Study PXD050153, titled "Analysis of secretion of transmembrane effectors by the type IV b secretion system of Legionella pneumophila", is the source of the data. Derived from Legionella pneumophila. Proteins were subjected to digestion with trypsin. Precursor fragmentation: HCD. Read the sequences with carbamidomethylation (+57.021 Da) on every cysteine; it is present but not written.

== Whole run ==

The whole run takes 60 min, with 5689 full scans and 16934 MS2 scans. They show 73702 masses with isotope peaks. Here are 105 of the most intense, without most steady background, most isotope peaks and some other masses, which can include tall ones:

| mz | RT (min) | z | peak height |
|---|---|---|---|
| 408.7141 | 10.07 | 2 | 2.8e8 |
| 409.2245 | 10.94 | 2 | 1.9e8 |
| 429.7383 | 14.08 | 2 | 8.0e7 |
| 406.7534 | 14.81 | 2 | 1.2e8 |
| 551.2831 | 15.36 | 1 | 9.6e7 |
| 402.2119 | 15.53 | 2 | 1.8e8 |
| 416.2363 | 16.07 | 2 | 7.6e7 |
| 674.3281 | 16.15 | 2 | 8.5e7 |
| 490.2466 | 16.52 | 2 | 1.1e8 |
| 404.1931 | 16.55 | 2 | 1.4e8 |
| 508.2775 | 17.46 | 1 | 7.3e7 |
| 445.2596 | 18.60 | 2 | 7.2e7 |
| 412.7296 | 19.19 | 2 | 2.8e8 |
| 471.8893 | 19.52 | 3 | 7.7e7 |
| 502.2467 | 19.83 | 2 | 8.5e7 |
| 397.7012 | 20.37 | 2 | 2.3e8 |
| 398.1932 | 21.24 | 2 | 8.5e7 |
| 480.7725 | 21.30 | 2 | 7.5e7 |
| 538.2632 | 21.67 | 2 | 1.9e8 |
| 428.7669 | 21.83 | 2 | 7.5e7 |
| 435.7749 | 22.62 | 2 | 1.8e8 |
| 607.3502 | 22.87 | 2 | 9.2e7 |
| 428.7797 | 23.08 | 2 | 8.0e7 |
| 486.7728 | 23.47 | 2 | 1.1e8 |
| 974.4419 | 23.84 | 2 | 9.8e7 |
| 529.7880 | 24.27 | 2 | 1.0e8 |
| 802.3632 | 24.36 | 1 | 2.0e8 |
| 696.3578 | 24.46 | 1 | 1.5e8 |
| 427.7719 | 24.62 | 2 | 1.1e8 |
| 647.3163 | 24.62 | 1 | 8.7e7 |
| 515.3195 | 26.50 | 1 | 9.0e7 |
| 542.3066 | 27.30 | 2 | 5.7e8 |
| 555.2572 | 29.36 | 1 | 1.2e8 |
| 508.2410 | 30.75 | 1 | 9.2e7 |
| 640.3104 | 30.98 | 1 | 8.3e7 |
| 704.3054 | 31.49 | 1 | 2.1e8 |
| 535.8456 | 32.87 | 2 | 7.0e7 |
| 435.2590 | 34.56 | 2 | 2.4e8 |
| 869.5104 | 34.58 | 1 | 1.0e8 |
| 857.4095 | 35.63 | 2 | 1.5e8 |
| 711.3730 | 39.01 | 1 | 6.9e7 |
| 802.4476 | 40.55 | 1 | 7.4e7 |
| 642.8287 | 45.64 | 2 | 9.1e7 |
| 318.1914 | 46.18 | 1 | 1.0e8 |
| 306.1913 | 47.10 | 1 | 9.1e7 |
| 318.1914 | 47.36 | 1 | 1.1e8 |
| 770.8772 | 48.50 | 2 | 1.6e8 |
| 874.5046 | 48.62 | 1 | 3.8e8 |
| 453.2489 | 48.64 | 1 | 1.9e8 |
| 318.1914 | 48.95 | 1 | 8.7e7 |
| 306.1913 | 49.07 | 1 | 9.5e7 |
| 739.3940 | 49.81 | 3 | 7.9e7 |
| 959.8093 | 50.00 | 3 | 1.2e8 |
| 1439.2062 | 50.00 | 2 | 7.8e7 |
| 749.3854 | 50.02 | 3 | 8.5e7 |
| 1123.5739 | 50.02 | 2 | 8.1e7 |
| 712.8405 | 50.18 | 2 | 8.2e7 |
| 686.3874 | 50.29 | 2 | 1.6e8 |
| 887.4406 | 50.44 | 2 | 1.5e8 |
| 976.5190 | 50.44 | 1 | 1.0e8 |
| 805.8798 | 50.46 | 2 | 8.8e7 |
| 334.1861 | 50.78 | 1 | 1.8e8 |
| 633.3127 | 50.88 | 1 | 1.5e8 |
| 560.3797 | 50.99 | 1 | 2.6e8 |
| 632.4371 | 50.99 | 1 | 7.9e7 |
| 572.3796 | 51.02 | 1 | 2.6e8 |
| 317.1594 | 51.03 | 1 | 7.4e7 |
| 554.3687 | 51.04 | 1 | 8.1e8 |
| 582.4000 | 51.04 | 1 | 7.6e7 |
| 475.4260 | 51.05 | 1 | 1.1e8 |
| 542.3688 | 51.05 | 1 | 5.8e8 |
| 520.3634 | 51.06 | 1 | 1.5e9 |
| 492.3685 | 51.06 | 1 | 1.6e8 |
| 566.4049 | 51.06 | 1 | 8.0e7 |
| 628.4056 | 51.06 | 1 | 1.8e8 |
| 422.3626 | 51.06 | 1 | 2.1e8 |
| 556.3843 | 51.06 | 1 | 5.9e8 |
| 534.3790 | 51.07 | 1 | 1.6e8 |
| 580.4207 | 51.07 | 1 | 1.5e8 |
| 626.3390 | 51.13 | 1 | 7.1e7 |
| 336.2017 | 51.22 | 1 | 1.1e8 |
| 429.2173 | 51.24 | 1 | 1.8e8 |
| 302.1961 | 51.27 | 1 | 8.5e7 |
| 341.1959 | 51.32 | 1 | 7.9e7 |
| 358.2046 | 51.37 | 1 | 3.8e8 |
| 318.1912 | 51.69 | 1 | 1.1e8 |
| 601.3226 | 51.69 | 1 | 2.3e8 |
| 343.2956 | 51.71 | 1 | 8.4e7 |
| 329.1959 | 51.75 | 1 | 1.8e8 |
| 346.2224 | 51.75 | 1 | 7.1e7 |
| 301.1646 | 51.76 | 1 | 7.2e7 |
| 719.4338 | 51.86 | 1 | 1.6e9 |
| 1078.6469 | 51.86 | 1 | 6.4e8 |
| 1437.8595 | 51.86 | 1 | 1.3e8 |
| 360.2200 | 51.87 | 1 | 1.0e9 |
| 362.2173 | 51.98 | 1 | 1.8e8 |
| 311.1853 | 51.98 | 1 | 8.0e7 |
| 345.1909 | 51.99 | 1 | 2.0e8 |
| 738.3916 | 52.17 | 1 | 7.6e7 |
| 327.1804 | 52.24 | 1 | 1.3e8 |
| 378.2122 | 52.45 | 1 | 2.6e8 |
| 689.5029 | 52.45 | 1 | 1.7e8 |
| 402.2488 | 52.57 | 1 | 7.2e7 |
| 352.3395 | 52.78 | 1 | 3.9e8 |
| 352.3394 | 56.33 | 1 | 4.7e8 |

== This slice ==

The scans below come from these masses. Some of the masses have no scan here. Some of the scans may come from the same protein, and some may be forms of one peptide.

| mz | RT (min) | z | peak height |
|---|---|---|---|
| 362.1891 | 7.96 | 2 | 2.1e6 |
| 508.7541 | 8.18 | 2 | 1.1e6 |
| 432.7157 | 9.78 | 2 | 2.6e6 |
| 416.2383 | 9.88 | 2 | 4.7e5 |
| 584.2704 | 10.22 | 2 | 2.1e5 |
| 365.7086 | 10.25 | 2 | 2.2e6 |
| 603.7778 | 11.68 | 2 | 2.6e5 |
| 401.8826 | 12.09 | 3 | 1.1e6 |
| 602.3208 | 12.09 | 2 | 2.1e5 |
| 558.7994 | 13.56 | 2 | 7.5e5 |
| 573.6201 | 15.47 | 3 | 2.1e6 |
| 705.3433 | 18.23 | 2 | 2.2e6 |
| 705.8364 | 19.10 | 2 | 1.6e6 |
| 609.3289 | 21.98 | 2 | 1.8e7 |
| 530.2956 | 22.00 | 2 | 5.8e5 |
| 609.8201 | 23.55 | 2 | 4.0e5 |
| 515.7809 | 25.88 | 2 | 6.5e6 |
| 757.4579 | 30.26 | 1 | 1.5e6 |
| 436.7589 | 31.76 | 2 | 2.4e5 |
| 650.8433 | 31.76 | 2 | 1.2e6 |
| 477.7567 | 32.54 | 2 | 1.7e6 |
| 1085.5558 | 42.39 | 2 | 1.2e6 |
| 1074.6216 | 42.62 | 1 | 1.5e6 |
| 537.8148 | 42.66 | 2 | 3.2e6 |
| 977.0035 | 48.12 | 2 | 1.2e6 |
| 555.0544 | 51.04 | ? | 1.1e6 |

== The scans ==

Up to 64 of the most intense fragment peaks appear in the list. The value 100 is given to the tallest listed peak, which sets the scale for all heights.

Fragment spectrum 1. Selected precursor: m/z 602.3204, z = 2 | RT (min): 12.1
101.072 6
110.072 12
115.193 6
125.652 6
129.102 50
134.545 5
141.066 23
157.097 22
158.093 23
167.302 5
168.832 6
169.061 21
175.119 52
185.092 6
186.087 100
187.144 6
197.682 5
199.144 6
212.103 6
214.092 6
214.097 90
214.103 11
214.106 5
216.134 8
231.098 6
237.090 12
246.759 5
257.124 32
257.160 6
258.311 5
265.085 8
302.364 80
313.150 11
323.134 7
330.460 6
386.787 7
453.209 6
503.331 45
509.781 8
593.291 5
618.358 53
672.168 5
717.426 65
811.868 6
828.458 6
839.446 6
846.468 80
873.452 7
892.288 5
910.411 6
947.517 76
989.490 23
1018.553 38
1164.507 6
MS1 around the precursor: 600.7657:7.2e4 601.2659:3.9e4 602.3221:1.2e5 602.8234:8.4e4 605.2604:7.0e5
What each peak is: 175.12 y1 +R | 503.33 y4 +SLK | 618.36 y5 +D | 717.43 y6 +V | 846.47 y7 +E | 947.52 y8 +T | 1018.55 y9 +A | 509.78 y9 2+ | 186.09 b2 +AN | 257.12 b3 +A | 828.46 y7-H2O | 169.06 b2-NH3 | 158.09 a2 | 231.10 internal TE
Likeliest peptide: ANATEVDSLKR
Probability: 0.99

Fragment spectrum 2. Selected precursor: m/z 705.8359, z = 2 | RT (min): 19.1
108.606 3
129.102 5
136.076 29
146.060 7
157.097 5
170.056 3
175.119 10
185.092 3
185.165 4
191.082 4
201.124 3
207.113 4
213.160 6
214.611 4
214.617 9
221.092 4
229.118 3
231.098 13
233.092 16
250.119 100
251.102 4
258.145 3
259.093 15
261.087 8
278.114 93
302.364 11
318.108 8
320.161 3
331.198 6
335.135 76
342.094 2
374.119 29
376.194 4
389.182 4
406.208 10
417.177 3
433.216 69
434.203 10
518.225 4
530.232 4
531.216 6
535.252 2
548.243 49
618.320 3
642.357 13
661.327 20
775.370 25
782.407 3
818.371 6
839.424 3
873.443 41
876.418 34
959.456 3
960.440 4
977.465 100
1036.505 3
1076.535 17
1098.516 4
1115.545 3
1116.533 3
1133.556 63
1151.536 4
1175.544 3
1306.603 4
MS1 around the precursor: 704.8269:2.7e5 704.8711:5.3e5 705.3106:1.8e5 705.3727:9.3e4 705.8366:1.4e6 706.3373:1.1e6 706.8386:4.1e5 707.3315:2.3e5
What each peak is: 175.12 y1 +R | 376.19 y3 +SN | 433.22 y4 +G | 548.24 y5 +N(deam) | 661.33 y6 +L | 775.37 y7 +N | 876.42 y8 +T | 977.47 y9 +T | 1076.54 y10 +V | 1133.56 y11 +G | 278.11 b2 +NY | 335.14 b3 +G | 434.20 b4 +V | 535.25 b5 +T | 530.23 y5-H2O | 531.22 y5-NH3 | 959.46 y9-H2O | 1115.55 y11-H2O | 1116.53 y11-NH3 | 261.09 b2-NH3 | 318.11 b3-NH3 | 417.18 b4-NH3 | 518.23 b5-NH3 | 960.44 b9-H2O | 250.12 a2 | 406.21 a4 | 129.10 internal GV-CO | 157.10 internal GV | 201.12 internal VT | 221.09 internal YG | 229.12 internal LN(deam) | 258.15 internal GVT | 320.16 internal YGV | 136.08 immonium Y
Likeliest peptide: NYGVTTNLN(deam)GSNR
Probability: 0.99

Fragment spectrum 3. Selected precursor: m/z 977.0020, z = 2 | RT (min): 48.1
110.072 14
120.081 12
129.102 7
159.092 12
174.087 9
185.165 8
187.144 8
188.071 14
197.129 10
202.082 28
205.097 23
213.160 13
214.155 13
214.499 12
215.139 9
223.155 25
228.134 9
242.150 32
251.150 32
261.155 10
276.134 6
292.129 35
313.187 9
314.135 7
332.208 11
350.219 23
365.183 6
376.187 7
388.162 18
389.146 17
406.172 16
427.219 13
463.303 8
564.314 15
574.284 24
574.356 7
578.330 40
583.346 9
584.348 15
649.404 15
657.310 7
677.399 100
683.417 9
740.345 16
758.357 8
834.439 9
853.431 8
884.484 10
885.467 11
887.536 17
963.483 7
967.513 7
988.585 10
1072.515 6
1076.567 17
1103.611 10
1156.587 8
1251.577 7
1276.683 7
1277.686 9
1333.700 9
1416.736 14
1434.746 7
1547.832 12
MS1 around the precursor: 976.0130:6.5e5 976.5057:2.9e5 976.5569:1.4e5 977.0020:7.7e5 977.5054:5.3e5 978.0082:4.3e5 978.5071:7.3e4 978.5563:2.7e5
What each peak is: 205.10 y1 +W | 292.13 y2 +S | 406.17 y3 +N | 251.15 b2 +HI | 350.22 b3 +V | 463.30 b4 +L | 578.33 b5 +D | 677.40 b6 +V | 887.54 b8 +PL | 988.59 b9 +T | 1103.61 b10 +D | 1333.70 b12 +TE | 1434.75 b13 +T | 1547.83 b14 +I | 388.16 y3-H2O | 389.15 y3-NH3 | 332.21 b3-H2O | 1416.74 b13-H2O | 223.16 a2 | 649.40 a6 | 174.09 internal NS-CO | 185.17 internal IV-CO | 187.14 internal LT-CO | 197.13 internal VP | 202.08 internal NS | 213.16 internal IV | 215.14 internal LT | 228.13 internal IN | 427.22 internal PLTD | 657.31 internal PLTDTE | 110.07 immonium H | 159.09 immonium W
Likeliest peptide: HIVLDVPLTDTETINSW
Probability: 0.99

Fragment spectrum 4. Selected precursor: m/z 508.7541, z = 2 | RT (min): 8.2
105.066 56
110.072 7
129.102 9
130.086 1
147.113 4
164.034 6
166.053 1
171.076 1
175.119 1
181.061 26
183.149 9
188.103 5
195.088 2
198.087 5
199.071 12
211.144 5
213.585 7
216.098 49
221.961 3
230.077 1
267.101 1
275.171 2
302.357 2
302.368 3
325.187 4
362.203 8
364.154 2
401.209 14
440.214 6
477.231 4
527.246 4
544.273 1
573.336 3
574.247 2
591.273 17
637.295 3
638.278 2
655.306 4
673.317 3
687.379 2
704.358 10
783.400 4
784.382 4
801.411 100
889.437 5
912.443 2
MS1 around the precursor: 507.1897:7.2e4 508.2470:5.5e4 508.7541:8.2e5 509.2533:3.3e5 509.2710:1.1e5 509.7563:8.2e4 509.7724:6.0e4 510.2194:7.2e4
What each peak is: 147.11 y1 +K | 275.17 y2 +Q | 362.20 y3 +S | 477.23 y4 +D | 591.27 y5 +N | 704.36 y6 +L | 801.41 y7 +P | 401.21 y7 2+ | 216.10 b2 +SQ | 655.31 b6 | 129.10 y1-H2O | 130.09 y1-NH3 | 574.25 y5-NH3 | 783.40 y7-H2O | 784.38 y7-NH3 | 912.44 y8-NH3 | 198.09 b2-H2O | 199.07 b2-NH3 | 637.30 b6-H2O | 638.28 b6-NH3 | 188.10 a2 | 183.15 internal PL-CO | 211.14 internal PL | 230.08 internal ND | 325.19 internal PLN | 440.21 internal PLND | 527.25 internal PLNDS
Likeliest peptide: SQPLNDSQK
Probability: 0.99

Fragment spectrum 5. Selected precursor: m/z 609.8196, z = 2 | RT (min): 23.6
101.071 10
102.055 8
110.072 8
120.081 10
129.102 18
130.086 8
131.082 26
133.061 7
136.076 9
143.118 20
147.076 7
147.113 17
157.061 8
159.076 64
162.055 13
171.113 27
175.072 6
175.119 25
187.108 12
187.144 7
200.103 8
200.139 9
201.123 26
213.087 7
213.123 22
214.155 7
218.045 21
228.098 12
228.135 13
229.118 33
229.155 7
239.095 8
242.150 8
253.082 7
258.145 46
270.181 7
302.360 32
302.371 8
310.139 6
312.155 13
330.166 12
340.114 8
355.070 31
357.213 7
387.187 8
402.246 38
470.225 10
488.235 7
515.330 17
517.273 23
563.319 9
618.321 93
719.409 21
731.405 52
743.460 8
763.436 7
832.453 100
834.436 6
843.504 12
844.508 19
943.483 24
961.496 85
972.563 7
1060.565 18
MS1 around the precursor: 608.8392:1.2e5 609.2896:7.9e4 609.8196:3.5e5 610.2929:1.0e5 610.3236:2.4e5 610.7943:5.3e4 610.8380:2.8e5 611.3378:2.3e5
What each peak is: 175.12 y1 +R | 402.25 y3 +QV | 517.27 y4 +N(deam) | 618.32 y5 +T | 731.41 y6 +I | 832.45 y7 +T | 961.50 y8 +E | 1060.57 y9 +V | 159.08 b2 +SA | 258.15 b3 +V | 387.19 b4 +E | 488.24 b5 +T | 943.48 y8-H2O | 470.23 b5-H2O | 131.08 a2 | 143.12 internal AV-CO | 171.11 internal AV | 200.14 internal QV-CO | 201.12 internal VE-CO | 228.14 internal QV | 229.12 internal VE | 312.16 internal VET-H2O | 330.17 internal VET | 101.07 immonium Q | 102.06 immonium E
Likeliest peptide: SAVETITN(deam)QVR
Probability: 0.85
Runners-up: SAVETITNQ(deam)VR (prob. 0.10)
Positional isomers that this scan does not fully resolve.

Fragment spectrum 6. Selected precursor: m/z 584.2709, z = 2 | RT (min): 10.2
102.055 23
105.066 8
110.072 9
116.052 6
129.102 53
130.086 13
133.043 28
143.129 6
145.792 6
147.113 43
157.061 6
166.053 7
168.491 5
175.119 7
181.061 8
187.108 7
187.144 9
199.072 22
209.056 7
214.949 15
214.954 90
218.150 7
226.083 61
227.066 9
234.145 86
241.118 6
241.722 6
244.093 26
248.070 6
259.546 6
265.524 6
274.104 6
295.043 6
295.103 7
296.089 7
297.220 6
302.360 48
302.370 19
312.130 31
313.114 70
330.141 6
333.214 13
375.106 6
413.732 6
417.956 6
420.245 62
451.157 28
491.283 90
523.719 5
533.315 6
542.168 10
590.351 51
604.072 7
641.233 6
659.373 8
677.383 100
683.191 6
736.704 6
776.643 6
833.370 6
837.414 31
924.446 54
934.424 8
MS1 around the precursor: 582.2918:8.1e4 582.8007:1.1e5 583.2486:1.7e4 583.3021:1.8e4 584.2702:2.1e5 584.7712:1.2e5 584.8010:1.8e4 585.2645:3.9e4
What each peak is: 147.11 y1 +K | 234.15 y2 +S | 333.21 y3 +V | 420.25 y4 +S | 491.28 y5 +A | 590.35 y6 +V | 677.38 y7 +S | 837.41 y8 +C | 924.45 y9 +S | 244.09 b2 +EN | 129.10 y1-H2O | 130.09 y1-NH3 | 659.37 y7-H2O | 226.08 b2-H2O | 227.07 b2-NH3 | 313.11 b3-H2O | 102.06 a1 | 187.11 internal SV | 248.07 internal SC | 133.04 immonium C(cam)
Likeliest peptide: ENSCSVASVSK
Probability: 0.99

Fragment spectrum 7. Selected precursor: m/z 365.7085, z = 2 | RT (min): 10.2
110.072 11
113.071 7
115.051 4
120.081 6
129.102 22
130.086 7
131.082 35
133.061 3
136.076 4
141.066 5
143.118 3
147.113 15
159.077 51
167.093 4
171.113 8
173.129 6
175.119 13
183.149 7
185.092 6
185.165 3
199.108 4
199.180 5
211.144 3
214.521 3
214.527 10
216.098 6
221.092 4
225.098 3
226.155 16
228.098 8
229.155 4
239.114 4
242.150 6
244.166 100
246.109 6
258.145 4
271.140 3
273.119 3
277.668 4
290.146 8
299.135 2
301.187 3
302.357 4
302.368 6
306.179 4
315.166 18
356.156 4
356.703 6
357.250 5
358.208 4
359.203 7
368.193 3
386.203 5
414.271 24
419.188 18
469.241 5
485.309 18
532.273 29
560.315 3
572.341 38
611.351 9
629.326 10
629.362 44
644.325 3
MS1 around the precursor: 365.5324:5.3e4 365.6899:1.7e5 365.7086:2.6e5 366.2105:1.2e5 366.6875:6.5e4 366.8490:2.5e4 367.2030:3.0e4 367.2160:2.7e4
What each peak is: 147.11 y1 +K | 244.17 y2 +P | 357.25 y3 +L | 414.27 y4 +G | 485.31 y5 +A | 572.34 y6 +S | 629.36 y7 +G | 159.08 b2 +TG | 246.11 b3 +S | 129.10 y1-H2O | 130.09 y1-NH3 | 226.16 y2-H2O | 277.67 y6-H2O 2+ | 611.35 y7-H2O | 306.18 y7-H2O 2+ | 141.07 b2-H2O | 228.10 b3-H2O | 299.14 b4-H2O | 356.16 b5-H2O | 469.24 b6-H2O | 131.08 a2 | 356.70 parent-H2O 2+ | 143.12 internal GL-CO | 171.11 internal GL | 183.15 internal LP-CO | 211.14 internal LP | 216.10 internal GSA | 242.15 internal AGL | 273.12 internal GSAG
Likeliest peptide: TGSAGLPK
Probability: 0.99

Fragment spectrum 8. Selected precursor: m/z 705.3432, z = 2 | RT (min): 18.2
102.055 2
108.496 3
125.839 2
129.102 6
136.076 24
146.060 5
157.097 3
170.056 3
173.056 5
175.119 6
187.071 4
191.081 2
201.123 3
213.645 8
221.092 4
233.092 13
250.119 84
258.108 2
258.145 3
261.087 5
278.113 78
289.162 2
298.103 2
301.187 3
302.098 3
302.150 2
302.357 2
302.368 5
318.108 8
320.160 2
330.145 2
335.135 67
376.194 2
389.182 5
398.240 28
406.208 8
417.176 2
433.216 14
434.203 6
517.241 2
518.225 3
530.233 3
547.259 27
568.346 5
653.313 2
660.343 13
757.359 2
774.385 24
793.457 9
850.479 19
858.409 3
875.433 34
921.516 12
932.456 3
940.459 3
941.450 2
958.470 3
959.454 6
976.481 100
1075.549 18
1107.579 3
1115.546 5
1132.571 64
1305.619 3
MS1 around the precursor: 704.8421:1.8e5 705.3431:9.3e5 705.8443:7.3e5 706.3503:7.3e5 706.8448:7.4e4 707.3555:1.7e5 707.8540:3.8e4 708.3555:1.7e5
Compared with scan 2, this peptide measures about 0.99 Da lighter. Recurring here: that scan's b2, b3, b4, y1, y3 and y4. Moved by the same mass: scan 2's y5 to 547.26, y6 to 660.34, y7 to 774.39, y8 to 875.43, y9 to 976.48.
What each peak is: 175.12 y1 +R | 289.16 y2 +N | 376.19 y3 +S | 433.22 y4 +G | 547.26 y5 +N | 660.34 y6 +L | 774.39 y7 +N | 875.43 y8 +T | 976.48 y9 +T | 1075.55 y10 +V | 1132.57 y11 +G | 278.11 b2 +NY | 335.14 b3 +G | 434.20 b4 +V | 530.23 y5-NH3 | 757.36 y7-NH3 | 858.41 y8-NH3 | 958.47 y9-H2O | 1115.55 y11-NH3 | 261.09 b2-NH3 | 318.11 b3-NH3 | 417.18 b4-NH3 | 517.24 b5-H2O | 518.23 b5-NH3 | 959.45 b9-H2O | 250.12 a2 | 406.21 a4 | 129.10 internal GV-CO | 157.10 internal GV | 201.12 internal VT | 221.09 internal YG | 258.15 internal GVT | 320.16 internal YGV | 136.08 immonium Y
Likeliest peptide: NYGVTTNLNGSNR
Probability: 0.99

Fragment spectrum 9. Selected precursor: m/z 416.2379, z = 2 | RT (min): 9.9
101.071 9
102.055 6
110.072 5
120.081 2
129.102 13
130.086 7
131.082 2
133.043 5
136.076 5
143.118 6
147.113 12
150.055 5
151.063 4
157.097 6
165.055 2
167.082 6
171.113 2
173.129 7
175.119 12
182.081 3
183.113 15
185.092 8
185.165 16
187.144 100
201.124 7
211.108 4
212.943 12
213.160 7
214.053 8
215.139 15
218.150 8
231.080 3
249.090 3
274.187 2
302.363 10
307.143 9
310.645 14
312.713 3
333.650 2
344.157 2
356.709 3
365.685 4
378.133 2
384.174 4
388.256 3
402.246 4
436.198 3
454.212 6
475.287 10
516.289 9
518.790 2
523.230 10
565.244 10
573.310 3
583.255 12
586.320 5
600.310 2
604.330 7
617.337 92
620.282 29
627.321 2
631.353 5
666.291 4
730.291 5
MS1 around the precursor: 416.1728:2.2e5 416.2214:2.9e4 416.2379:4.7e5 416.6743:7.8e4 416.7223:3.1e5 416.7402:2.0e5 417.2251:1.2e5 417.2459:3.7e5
What each peak is: 175.12 y1 +R | 274.19 y2 +V | 402.25 y3 +Q | 516.29 y4 +N | 617.34 y5 +T | 215.14 b2 +TI | 600.31 y5-NH3 | 356.71 y6-H2O 2+ | 187.14 a2 | 344.16 internal TNQ | 101.07 immonium Q
Likeliest peptide: TITNQVR
Probability: 0.98

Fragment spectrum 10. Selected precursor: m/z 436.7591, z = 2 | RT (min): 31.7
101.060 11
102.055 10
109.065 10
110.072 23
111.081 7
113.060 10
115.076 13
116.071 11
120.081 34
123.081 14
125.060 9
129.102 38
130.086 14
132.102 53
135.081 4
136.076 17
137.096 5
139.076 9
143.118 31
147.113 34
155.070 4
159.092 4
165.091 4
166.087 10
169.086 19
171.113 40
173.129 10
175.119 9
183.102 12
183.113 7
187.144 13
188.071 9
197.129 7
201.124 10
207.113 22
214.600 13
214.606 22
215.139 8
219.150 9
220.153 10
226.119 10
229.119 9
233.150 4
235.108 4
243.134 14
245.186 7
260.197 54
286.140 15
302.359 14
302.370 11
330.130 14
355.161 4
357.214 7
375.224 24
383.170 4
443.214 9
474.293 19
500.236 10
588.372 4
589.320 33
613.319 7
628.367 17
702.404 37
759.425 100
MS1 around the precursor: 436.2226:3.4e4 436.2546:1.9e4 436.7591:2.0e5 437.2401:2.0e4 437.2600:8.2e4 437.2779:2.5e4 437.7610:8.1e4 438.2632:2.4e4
What each peak is: 147.11 y1 +K | 260.20 y2 +L | 375.22 y3 +D | 474.29 y4 +V | 589.32 y5 +D | 702.40 y6 +L | 759.43 y7 +G | 171.11 b2 +LG | 613.32 b6 | 129.10 y1-H2O | 130.09 y1-NH3 | 357.21 y3-H2O | 143.12 a2 | 286.14 internal GLD | 330.13 internal DVD | 443.21 internal LDVD
Likeliest peptide: LGLDVDLK
Probability: 0.99

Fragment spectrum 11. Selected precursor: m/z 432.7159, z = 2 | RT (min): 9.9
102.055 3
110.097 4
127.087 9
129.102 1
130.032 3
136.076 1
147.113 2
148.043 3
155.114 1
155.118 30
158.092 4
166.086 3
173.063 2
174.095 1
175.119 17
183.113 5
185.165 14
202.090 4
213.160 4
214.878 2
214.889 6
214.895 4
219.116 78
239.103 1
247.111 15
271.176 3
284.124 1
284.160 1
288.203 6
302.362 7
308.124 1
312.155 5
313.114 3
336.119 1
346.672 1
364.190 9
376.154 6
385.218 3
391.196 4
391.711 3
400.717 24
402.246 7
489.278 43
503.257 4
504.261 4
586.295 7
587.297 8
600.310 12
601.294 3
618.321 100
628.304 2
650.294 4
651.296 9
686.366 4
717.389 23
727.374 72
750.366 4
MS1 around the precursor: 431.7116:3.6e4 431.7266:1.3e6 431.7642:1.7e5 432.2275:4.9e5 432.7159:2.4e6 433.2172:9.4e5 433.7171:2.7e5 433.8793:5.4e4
What each peak is: 175.12 y1 +R | 288.20 y2 +L | 402.25 y3 +N | 489.28 y4 +S | 618.32 y5 +E | 717.39 y6 +V | 247.11 b2 +M(ox)V | 376.15 b3 +E | 158.09 y1-NH3 | 271.18 y2-NH3 | 385.22 y3-NH3 | 600.31 y5-H2O | 601.29 y5-NH3 | 183.11 b2-CH4SO | 312.16 b3-CH4SO | 219.12 a2 | 400.72 parent-CH4SO 2+ | 102.06 immonium E
Likeliest peptide: M(ox)VESNLR
Probability: 0.99

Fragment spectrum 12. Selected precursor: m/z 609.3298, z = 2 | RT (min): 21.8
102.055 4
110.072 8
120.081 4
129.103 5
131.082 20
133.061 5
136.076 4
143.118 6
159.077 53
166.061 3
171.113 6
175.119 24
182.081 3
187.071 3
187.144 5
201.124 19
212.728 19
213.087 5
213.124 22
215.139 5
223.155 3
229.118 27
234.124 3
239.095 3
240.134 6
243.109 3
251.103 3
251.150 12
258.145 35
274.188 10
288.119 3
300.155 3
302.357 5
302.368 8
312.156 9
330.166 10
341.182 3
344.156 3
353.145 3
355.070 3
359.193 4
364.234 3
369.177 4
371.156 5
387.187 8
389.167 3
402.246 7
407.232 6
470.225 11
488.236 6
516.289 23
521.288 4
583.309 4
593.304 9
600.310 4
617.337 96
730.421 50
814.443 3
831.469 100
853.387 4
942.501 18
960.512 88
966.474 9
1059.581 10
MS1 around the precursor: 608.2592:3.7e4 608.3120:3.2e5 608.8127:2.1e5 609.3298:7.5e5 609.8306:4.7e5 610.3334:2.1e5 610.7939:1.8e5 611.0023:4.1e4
Against scan 5, this peptide measures about 0.98 Da lighter. The peaks in common include that scan's b2, b3, b4, b5, y1 and y3. Shifted by that mass: that scan's y4 to 516.29, y5 to 617.34, y6 to 730.42, y7 to 831.47, y8 to 960.51.
What each peak is: 175.12 y1 +R | 274.19 y2 +V | 402.25 y3 +Q | 516.29 y4 +N | 617.34 y5 +T | 730.42 y6 +I | 831.47 y7 +T | 960.51 y8 +E | 1059.58 y9 +V | 159.08 b2 +SA | 258.15 b3 +V | 387.19 b4 +E | 488.24 b5 +T | 600.31 y5-NH3 | 814.44 y7-NH3 | 407.23 y7-H2O 2+ | 942.50 y8-H2O | 521.29 y9-H2O 2+ | 240.13 b3-H2O | 369.18 b4-H2O | 470.23 b5-H2O | 583.31 b6-H2O | 131.08 a2 | 359.19 a4 | 143.12 internal AV-CO | 171.11 internal AV | 187.14 internal TI-CO | 201.12 internal VE-CO | 215.14 internal TI | 229.12 internal VE | 243.11 internal NQ | 300.16 internal AVE | 312.16 internal VET-H2O | 330.17 internal VET | 344.16 internal TNQ | 102.06 immonium E
Likeliest peptide: SAVETITNQVR
Probability: 0.99

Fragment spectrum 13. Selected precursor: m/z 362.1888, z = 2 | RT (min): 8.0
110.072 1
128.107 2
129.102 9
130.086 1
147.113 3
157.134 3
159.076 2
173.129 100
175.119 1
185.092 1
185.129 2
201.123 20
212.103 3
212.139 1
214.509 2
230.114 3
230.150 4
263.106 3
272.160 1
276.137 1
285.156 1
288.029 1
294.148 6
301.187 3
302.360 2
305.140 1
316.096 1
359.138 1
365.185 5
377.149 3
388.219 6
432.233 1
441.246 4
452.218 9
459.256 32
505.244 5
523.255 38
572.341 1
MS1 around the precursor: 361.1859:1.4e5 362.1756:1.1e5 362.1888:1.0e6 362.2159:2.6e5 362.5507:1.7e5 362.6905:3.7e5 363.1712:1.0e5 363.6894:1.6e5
What each peak is: 147.11 y1 +K | 294.15 y2 +M(ox) | 365.19 y3 +A | 452.22 y4 +S | 523.26 y5 +A | 201.12 b2 +SL | 272.16 b3 +A | 129.10 y1-H2O | 130.09 y1-NH3 | 230.15 y2-CH4SO | 276.14 y2-H2O | 301.19 y3-CH4SO | 388.22 y4-CH4SO | 459.26 y5-CH4SO | 505.24 y5-H2O | 572.34 y6-CH4SO | 173.13 a2 | 157.13 internal LA-CO | 159.08 internal AS | 185.13 internal LA | 212.10 internal ASA-H2O | 230.11 internal ASA | 377.15 internal ASAM(ox)
Likeliest peptide: SLASAM(ox)K
Probability: 0.99

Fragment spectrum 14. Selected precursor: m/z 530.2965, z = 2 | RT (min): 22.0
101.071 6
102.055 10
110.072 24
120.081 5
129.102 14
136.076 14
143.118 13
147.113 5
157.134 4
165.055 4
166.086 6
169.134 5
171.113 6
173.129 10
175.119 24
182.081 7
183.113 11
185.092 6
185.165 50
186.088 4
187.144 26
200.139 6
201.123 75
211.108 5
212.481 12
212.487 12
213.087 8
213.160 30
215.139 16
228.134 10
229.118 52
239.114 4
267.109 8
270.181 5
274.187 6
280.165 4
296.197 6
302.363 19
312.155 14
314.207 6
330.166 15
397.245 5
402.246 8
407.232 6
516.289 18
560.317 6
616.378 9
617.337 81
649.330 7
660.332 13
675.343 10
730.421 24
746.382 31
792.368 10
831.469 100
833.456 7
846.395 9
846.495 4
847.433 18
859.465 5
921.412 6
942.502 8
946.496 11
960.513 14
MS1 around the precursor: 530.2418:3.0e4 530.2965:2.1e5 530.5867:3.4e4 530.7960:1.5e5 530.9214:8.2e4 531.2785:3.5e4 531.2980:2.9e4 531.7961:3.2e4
Against scan 12, the neutral mass is about 158.07 Da lighter. The two peak together, so the shorter may have broken off the longer in the ion source. Recurring here: scan 12's y1, y2, y3, y4, y5, y6, y7 and y8. Shifted by that mass: that scan's b4 to 229.12 (b2 here), b5 to 330.17 (b3 here).
What each peak is: 175.12 y1 +R | 274.19 y2 +V | 402.25 y3 +Q | 516.29 y4 +N | 617.34 y5 +T | 730.42 y6 +I | 831.47 y7 +T | 960.51 y8 +E | 229.12 b2 +VE | 330.17 b3 +T | 407.23 y7-H2O 2+ | 942.50 y8-H2O | 211.11 b2-H2O | 312.16 b3-H2O | 201.12 a2 | 187.14 internal TI-CO | 200.14 internal QV-CO | 215.14 internal TI | 228.13 internal QV | 101.07 immonium Q | 102.06 immonium E
Likeliest peptide: VETITNQVR
Probability: 0.99

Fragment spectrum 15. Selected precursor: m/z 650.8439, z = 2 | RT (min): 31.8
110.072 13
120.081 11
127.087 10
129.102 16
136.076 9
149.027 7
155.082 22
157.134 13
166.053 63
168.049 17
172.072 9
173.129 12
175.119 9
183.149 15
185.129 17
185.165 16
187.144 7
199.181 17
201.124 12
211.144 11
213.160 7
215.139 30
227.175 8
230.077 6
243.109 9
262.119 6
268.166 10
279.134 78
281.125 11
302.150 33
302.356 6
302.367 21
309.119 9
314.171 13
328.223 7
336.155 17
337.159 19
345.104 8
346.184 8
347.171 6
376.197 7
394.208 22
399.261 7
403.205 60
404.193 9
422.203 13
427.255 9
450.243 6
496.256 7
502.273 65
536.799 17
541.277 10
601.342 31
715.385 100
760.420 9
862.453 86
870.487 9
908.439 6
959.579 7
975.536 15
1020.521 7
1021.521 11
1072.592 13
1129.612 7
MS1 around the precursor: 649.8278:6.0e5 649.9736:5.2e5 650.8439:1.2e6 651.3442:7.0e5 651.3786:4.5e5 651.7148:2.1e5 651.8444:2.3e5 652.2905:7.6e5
What each peak is: 175.12 y1 +R | 346.18 y3 +GN | 403.21 y4 +G | 502.27 y5 +V | 601.34 y6 +V | 715.39 y7 +N | 862.45 y8 +F | 975.54 y9 +L | 1072.59 y10 +P | 536.80 y10 2+ | 1129.61 y11 +G | 172.07 b2 +GN | 309.12 b4-NH3 | 422.20 b5-NH3 | 268.17 internal GPL | 120.08 immonium F
Likeliest peptide: GNGPLFNVVGGNR
Probability: 0.99

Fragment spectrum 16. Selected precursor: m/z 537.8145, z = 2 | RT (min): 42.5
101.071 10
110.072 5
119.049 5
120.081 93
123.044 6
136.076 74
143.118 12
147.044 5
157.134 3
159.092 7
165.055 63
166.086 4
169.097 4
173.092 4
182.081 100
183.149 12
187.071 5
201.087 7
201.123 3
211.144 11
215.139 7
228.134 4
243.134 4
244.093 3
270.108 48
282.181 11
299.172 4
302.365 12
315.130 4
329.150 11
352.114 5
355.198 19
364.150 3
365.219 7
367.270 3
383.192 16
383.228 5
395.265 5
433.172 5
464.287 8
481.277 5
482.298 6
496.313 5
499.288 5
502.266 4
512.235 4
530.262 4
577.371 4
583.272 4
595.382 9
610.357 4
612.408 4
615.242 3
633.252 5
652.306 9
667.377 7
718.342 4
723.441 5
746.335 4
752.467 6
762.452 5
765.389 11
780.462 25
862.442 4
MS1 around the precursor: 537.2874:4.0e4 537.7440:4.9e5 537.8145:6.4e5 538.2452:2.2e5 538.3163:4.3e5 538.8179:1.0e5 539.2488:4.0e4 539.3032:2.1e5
What each peak is: 182.08 y1 +Y | 211.14 b2 +IP | 282.18 b3 +A | 395.27 b4 +I | 496.31 b5 +T | 595.38 b6 +V | 723.44 b7 +Q | 780.46 b8 +G | 577.37 b6-H2O | 762.45 b8-H2O | 183.15 a2 | 367.27 a4 | 752.47 a8 | 299.17 internal QGI | 383.23 internal PAIT | 482.30 internal PAITV | 610.36 internal PAITVQ | 101.07 immonium Q | 136.08 immonium Y
Likeliest peptide: IPAITVQGIY
Probability: 0.99

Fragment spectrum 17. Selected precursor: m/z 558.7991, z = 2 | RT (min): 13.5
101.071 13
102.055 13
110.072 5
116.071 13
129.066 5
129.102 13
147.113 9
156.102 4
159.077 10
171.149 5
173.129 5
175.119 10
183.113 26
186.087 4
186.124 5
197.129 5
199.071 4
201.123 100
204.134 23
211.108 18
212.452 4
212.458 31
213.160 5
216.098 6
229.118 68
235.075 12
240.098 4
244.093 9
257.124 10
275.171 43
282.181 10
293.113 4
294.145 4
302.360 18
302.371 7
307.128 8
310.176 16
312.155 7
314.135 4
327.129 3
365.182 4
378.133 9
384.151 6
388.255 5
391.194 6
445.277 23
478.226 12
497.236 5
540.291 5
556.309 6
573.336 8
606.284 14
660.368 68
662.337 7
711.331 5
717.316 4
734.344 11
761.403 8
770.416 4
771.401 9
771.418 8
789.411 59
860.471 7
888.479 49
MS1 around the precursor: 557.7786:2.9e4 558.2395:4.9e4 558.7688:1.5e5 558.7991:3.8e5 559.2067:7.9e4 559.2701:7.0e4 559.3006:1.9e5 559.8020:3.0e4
What each peak is: 147.11 y1 +K | 204.13 y2 +G | 275.17 y3 +A | 388.26 y4 +I | 445.28 y5 +G | 573.34 y6 +Q | 660.37 y7 +S | 789.41 y8 +E | 888.48 y9 +V | 229.12 b2 +EV | 129.10 y1-H2O | 186.12 y2-H2O | 556.31 y6-NH3 | 771.40 y8-H2O | 211.11 b2-H2O | 310.18 b3-H2O | 711.33 b7-H2O | 102.06 a1 | 201.12 a2 | 129.07 internal AG | 186.09 internal QG | 216.10 internal SQ | 101.07 immonium Q
Likeliest peptide: EVVESQGIAGK
Probability: 0.99

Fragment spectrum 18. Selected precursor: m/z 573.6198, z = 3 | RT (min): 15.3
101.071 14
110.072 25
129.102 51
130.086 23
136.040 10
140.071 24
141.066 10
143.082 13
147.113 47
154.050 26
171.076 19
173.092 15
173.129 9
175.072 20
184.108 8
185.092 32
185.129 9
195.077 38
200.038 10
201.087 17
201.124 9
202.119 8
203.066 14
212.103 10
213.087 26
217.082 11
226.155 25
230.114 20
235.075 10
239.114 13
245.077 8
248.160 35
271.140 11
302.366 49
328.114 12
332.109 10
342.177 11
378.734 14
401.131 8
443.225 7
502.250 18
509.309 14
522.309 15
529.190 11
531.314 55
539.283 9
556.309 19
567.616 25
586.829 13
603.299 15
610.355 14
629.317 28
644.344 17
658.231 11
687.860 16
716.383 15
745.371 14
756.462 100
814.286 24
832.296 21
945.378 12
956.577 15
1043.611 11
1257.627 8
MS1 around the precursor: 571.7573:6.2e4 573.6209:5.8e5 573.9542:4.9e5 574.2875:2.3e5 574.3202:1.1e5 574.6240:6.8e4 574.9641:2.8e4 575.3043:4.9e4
What each peak is: 147.11 y1 +K | 248.16 y2 +T | 531.31 y5 +PSV | 756.46 y7 +PK | 378.73 y7 2+ | 956.58 y9 +SL | 1043.61 y10 +S | 522.31 y10 2+ | 586.83 y11 2+ +E | 644.34 y12 2+ +D | 687.86 y13 2+ +S | 745.37 y14 2+ +D | 230.11 b2 +QT | 129.10 y1-H2O | 130.09 y1-NH3 | 212.10 b2-H2O | 213.09 b2-NH3 | 328.11 b3-NH3 | 529.19 b5-H2O | 658.23 b6-H2O | 832.30 b8-H2O | 945.38 b9-H2O | 101.07 a1 | 202.12 a2 | 567.62 parent-H2O 3+ | 173.13 internal SL-CO | 175.07 internal SS | 185.09 internal PS | 201.12 internal SL | 203.07 internal DS | 217.08 internal TD | 226.16 internal PK | 245.08 internal DE | 332.11 internal SDE | 509.31 internal PKPSV | 610.36 internal PKPSVT
Likeliest peptide: QTDSDESSLPKPSVTK
Probability: 0.99

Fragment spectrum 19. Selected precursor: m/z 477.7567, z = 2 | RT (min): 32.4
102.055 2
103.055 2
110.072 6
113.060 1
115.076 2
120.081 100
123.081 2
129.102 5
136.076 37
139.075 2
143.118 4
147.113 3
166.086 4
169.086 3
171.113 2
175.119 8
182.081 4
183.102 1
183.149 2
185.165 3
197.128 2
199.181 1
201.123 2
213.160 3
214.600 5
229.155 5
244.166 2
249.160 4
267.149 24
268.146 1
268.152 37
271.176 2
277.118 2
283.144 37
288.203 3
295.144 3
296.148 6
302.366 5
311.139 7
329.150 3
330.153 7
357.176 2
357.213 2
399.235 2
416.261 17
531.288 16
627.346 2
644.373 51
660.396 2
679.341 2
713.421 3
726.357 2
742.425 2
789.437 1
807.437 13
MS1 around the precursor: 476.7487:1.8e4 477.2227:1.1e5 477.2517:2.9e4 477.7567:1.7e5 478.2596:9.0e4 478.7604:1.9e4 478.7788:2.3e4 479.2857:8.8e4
What each peak is: 175.12 y1 +R | 288.20 y2 +L | 416.26 y3 +Q | 531.29 y4 +D | 644.37 y5 +L | 807.44 y6 +Y | 311.14 b2 +FY | 271.18 y2-NH3 | 399.24 y3-NH3 | 627.35 y5-NH3 | 283.14 a2 | 357.18 internal LDQ | 120.08 immonium F | 136.08 immonium Y
Likeliest peptide: FYLDQLR
Probability: 0.99

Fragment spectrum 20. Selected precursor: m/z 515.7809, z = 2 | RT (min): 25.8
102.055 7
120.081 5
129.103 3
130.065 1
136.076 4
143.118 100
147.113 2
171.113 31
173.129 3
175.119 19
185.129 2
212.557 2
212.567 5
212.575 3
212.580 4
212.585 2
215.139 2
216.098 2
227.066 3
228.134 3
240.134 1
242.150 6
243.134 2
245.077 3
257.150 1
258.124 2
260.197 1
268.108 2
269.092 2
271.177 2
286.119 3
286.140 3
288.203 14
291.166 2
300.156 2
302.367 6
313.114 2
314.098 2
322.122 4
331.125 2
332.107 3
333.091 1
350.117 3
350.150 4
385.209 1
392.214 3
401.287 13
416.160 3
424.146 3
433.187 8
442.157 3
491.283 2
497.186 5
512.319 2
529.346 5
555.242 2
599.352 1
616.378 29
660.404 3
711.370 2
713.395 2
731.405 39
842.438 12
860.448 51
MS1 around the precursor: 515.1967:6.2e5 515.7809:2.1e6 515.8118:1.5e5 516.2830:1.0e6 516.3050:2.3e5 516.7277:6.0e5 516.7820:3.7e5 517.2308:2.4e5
What each peak is: 175.12 y1 +R | 288.20 y2 +L | 401.29 y3 +L | 529.35 y4 +Q | 616.38 y5 +S | 731.41 y6 +D | 860.45 y7 +E | 171.11 b2 +GL | 300.16 b3 +E | 271.18 y2-NH3 | 512.32 y4-NH3 | 599.35 y5-NH3 | 713.40 y6-H2O | 842.44 y7-H2O | 143.12 a2 | 215.14 internal LE-CO | 216.10 internal SQ | 227.07 internal ED-H2O | 242.15 internal QL | 243.13 internal LE | 245.08 internal ED | 313.11 internal DSQ-H2O | 314.10 internal EDS-H2O | 331.13 internal DSQ | 332.11 internal EDS | 102.06 immonium E
Likeliest peptide: GLEDSQLLR
Probability: 0.99

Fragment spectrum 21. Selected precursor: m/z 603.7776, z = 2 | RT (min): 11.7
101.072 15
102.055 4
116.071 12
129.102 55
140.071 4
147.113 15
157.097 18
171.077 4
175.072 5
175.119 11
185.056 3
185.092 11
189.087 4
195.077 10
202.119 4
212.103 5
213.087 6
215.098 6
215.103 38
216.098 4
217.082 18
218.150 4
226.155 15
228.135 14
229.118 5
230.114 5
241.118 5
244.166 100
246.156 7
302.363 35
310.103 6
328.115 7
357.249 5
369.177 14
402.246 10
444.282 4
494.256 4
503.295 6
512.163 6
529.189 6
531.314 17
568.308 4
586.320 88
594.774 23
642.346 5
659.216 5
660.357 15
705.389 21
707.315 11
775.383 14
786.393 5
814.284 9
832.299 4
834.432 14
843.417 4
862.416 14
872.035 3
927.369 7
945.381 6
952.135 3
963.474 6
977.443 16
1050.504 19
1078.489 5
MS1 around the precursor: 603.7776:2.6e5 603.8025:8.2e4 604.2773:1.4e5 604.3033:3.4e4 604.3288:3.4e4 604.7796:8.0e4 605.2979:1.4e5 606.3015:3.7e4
Relative to scan 18, the neutral mass is about 512.30 Da lighter. Recurring here: scan 18's b2 and y1. Shifted by that mass: scan 18's y7 to 244.17 (y2 here), y9 to 444.28 (y4 here), y10 to 531.31 (y5 here).
What each peak is: 147.11 y1 +K | 244.17 y2 +P | 357.25 y3 +L | 444.28 y4 +S | 531.31 y5 +S | 660.36 y6 +E | 775.38 y7 +D | 862.42 y8 +S | 977.44 y9 +D | 1078.49 y10 +T | 230.11 b2 +QT | 129.10 y1-H2O | 226.16 y2-H2O | 642.35 y6-H2O | 212.10 b2-H2O | 213.09 b2-NH3 | 328.12 b3-NH3 | 529.19 b5-H2O | 659.22 b6-NH3 | 832.30 b8-H2O | 945.38 b9-H2O | 101.07 a1 | 202.12 a2 | 594.77 parent-H2O 2+ | 102.06 immonium E
Likeliest peptide: QTDSDESSLPK
Probability: 0.99

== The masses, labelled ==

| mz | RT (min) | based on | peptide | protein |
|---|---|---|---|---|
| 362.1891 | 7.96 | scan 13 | SLASAM(ox)K | Membrane-associated HD superfamily hydrolase (A0AAN5PI07) |
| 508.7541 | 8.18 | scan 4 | SQPLNDSQK | Membrane-associated HD superfamily hydrolase (A0AAN5PI07) |
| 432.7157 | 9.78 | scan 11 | M(ox)VESNLR | Membrane-associated HD superfamily hydrolase (A0AAN5PI07) |
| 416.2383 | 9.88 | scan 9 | TITNQVR | Membrane-associated HD superfamily hydrolase (A0AAN5PI07) |
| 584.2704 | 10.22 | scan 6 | ENSCSVASVSK | vipA |
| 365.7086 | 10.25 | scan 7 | TGSAGLPK | Membrane-associated HD superfamily hydrolase (A0AAN5PI07) |
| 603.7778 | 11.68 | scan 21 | QTDSDESSLPK | Membrane-associated HD superfamily hydrolase (A0AAN5PI07) |
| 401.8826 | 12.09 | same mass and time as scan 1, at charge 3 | ANATEVDSLKR | vipA |
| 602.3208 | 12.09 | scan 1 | ANATEVDSLKR | vipA |
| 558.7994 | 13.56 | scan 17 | EVVESQGIAGK | Uncharacterized protein (A0A2S6EXK6) |
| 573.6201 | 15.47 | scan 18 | QTDSDESSLPKPSVTK | Membrane-associated HD superfamily hydrolase (A0AAN5PI07) |
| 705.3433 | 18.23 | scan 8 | NYGVTTNLNGSNR | Membrane-associated HD superfamily hydrolase (A0AAN5PI07) |
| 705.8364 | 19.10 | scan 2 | NYGVTTNLN(deam)GSNR | Membrane-associated HD superfamily hydrolase (A0AAN5PI07) |
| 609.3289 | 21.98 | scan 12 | SAVETITNQVR | Membrane-associated HD superfamily hydrolase (A0AAN5PI07) |
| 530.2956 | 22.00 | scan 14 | VETITNQVR | Membrane-associated HD superfamily hydrolase (A0AAN5PI07) |
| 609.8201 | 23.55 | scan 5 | SAVETITN(deam)QVR (site uncertain) | Membrane-associated HD superfamily hydrolase (A0AAN5PI07) |
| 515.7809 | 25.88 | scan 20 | GLEDSQLLR | Membrane-associated HD superfamily hydrolase (A0AAN5PI07) |
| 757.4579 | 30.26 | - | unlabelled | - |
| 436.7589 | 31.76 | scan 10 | LGLDVDLK | Uncharacterized protein (A0A2S6EXK6) |
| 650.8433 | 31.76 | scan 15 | GNGPLFNVVGGNR | Membrane-associated HD superfamily hydrolase (A0AAN5PI07) |
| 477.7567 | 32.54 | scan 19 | FYLDQLR | Membrane-associated HD superfamily hydrolase (A0AAN5PI07) |
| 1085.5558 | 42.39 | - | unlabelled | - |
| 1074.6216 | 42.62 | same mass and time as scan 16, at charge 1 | IPAITVQGIY | Membrane-associated HD superfamily hydrolase (A0AAN5PI07) |
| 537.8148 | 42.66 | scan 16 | IPAITVQGIY | Membrane-associated HD superfamily hydrolase (A0AAN5PI07) |
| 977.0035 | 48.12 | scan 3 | HIVLDVPLTDTETINSW | Membrane-associated HD superfamily hydrolase (A0AAN5PI07) |
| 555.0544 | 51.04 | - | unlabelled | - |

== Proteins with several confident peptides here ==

- Scans 1 and 6: 2 peptides of VipA (vipA, Q5ZYI2). These scans cover residues 152-162 and 246-256 of its 352 residues.
- Scans 2, 3, 4, 5, 7, 8, 9, 11, 12, 13, 14, 15, 16, 18, 19, 20 and 21: 15 peptides of Membrane-associated HD superfamily hydrolase (JBJ86_11815, A0AAN5PI07). These scans cover residues 27-50, 83-95, 118-153, 203-212, 240-247, 255-267, 289-297, 372-378 and 501-507 of its 507 residues.
- Scans 10 and 17: 2 peptides of Uncharacterized protein (C3928_11025, A0A2S6EXK6). These scans cover residues 89-96 and 148-158 of its 482 residues.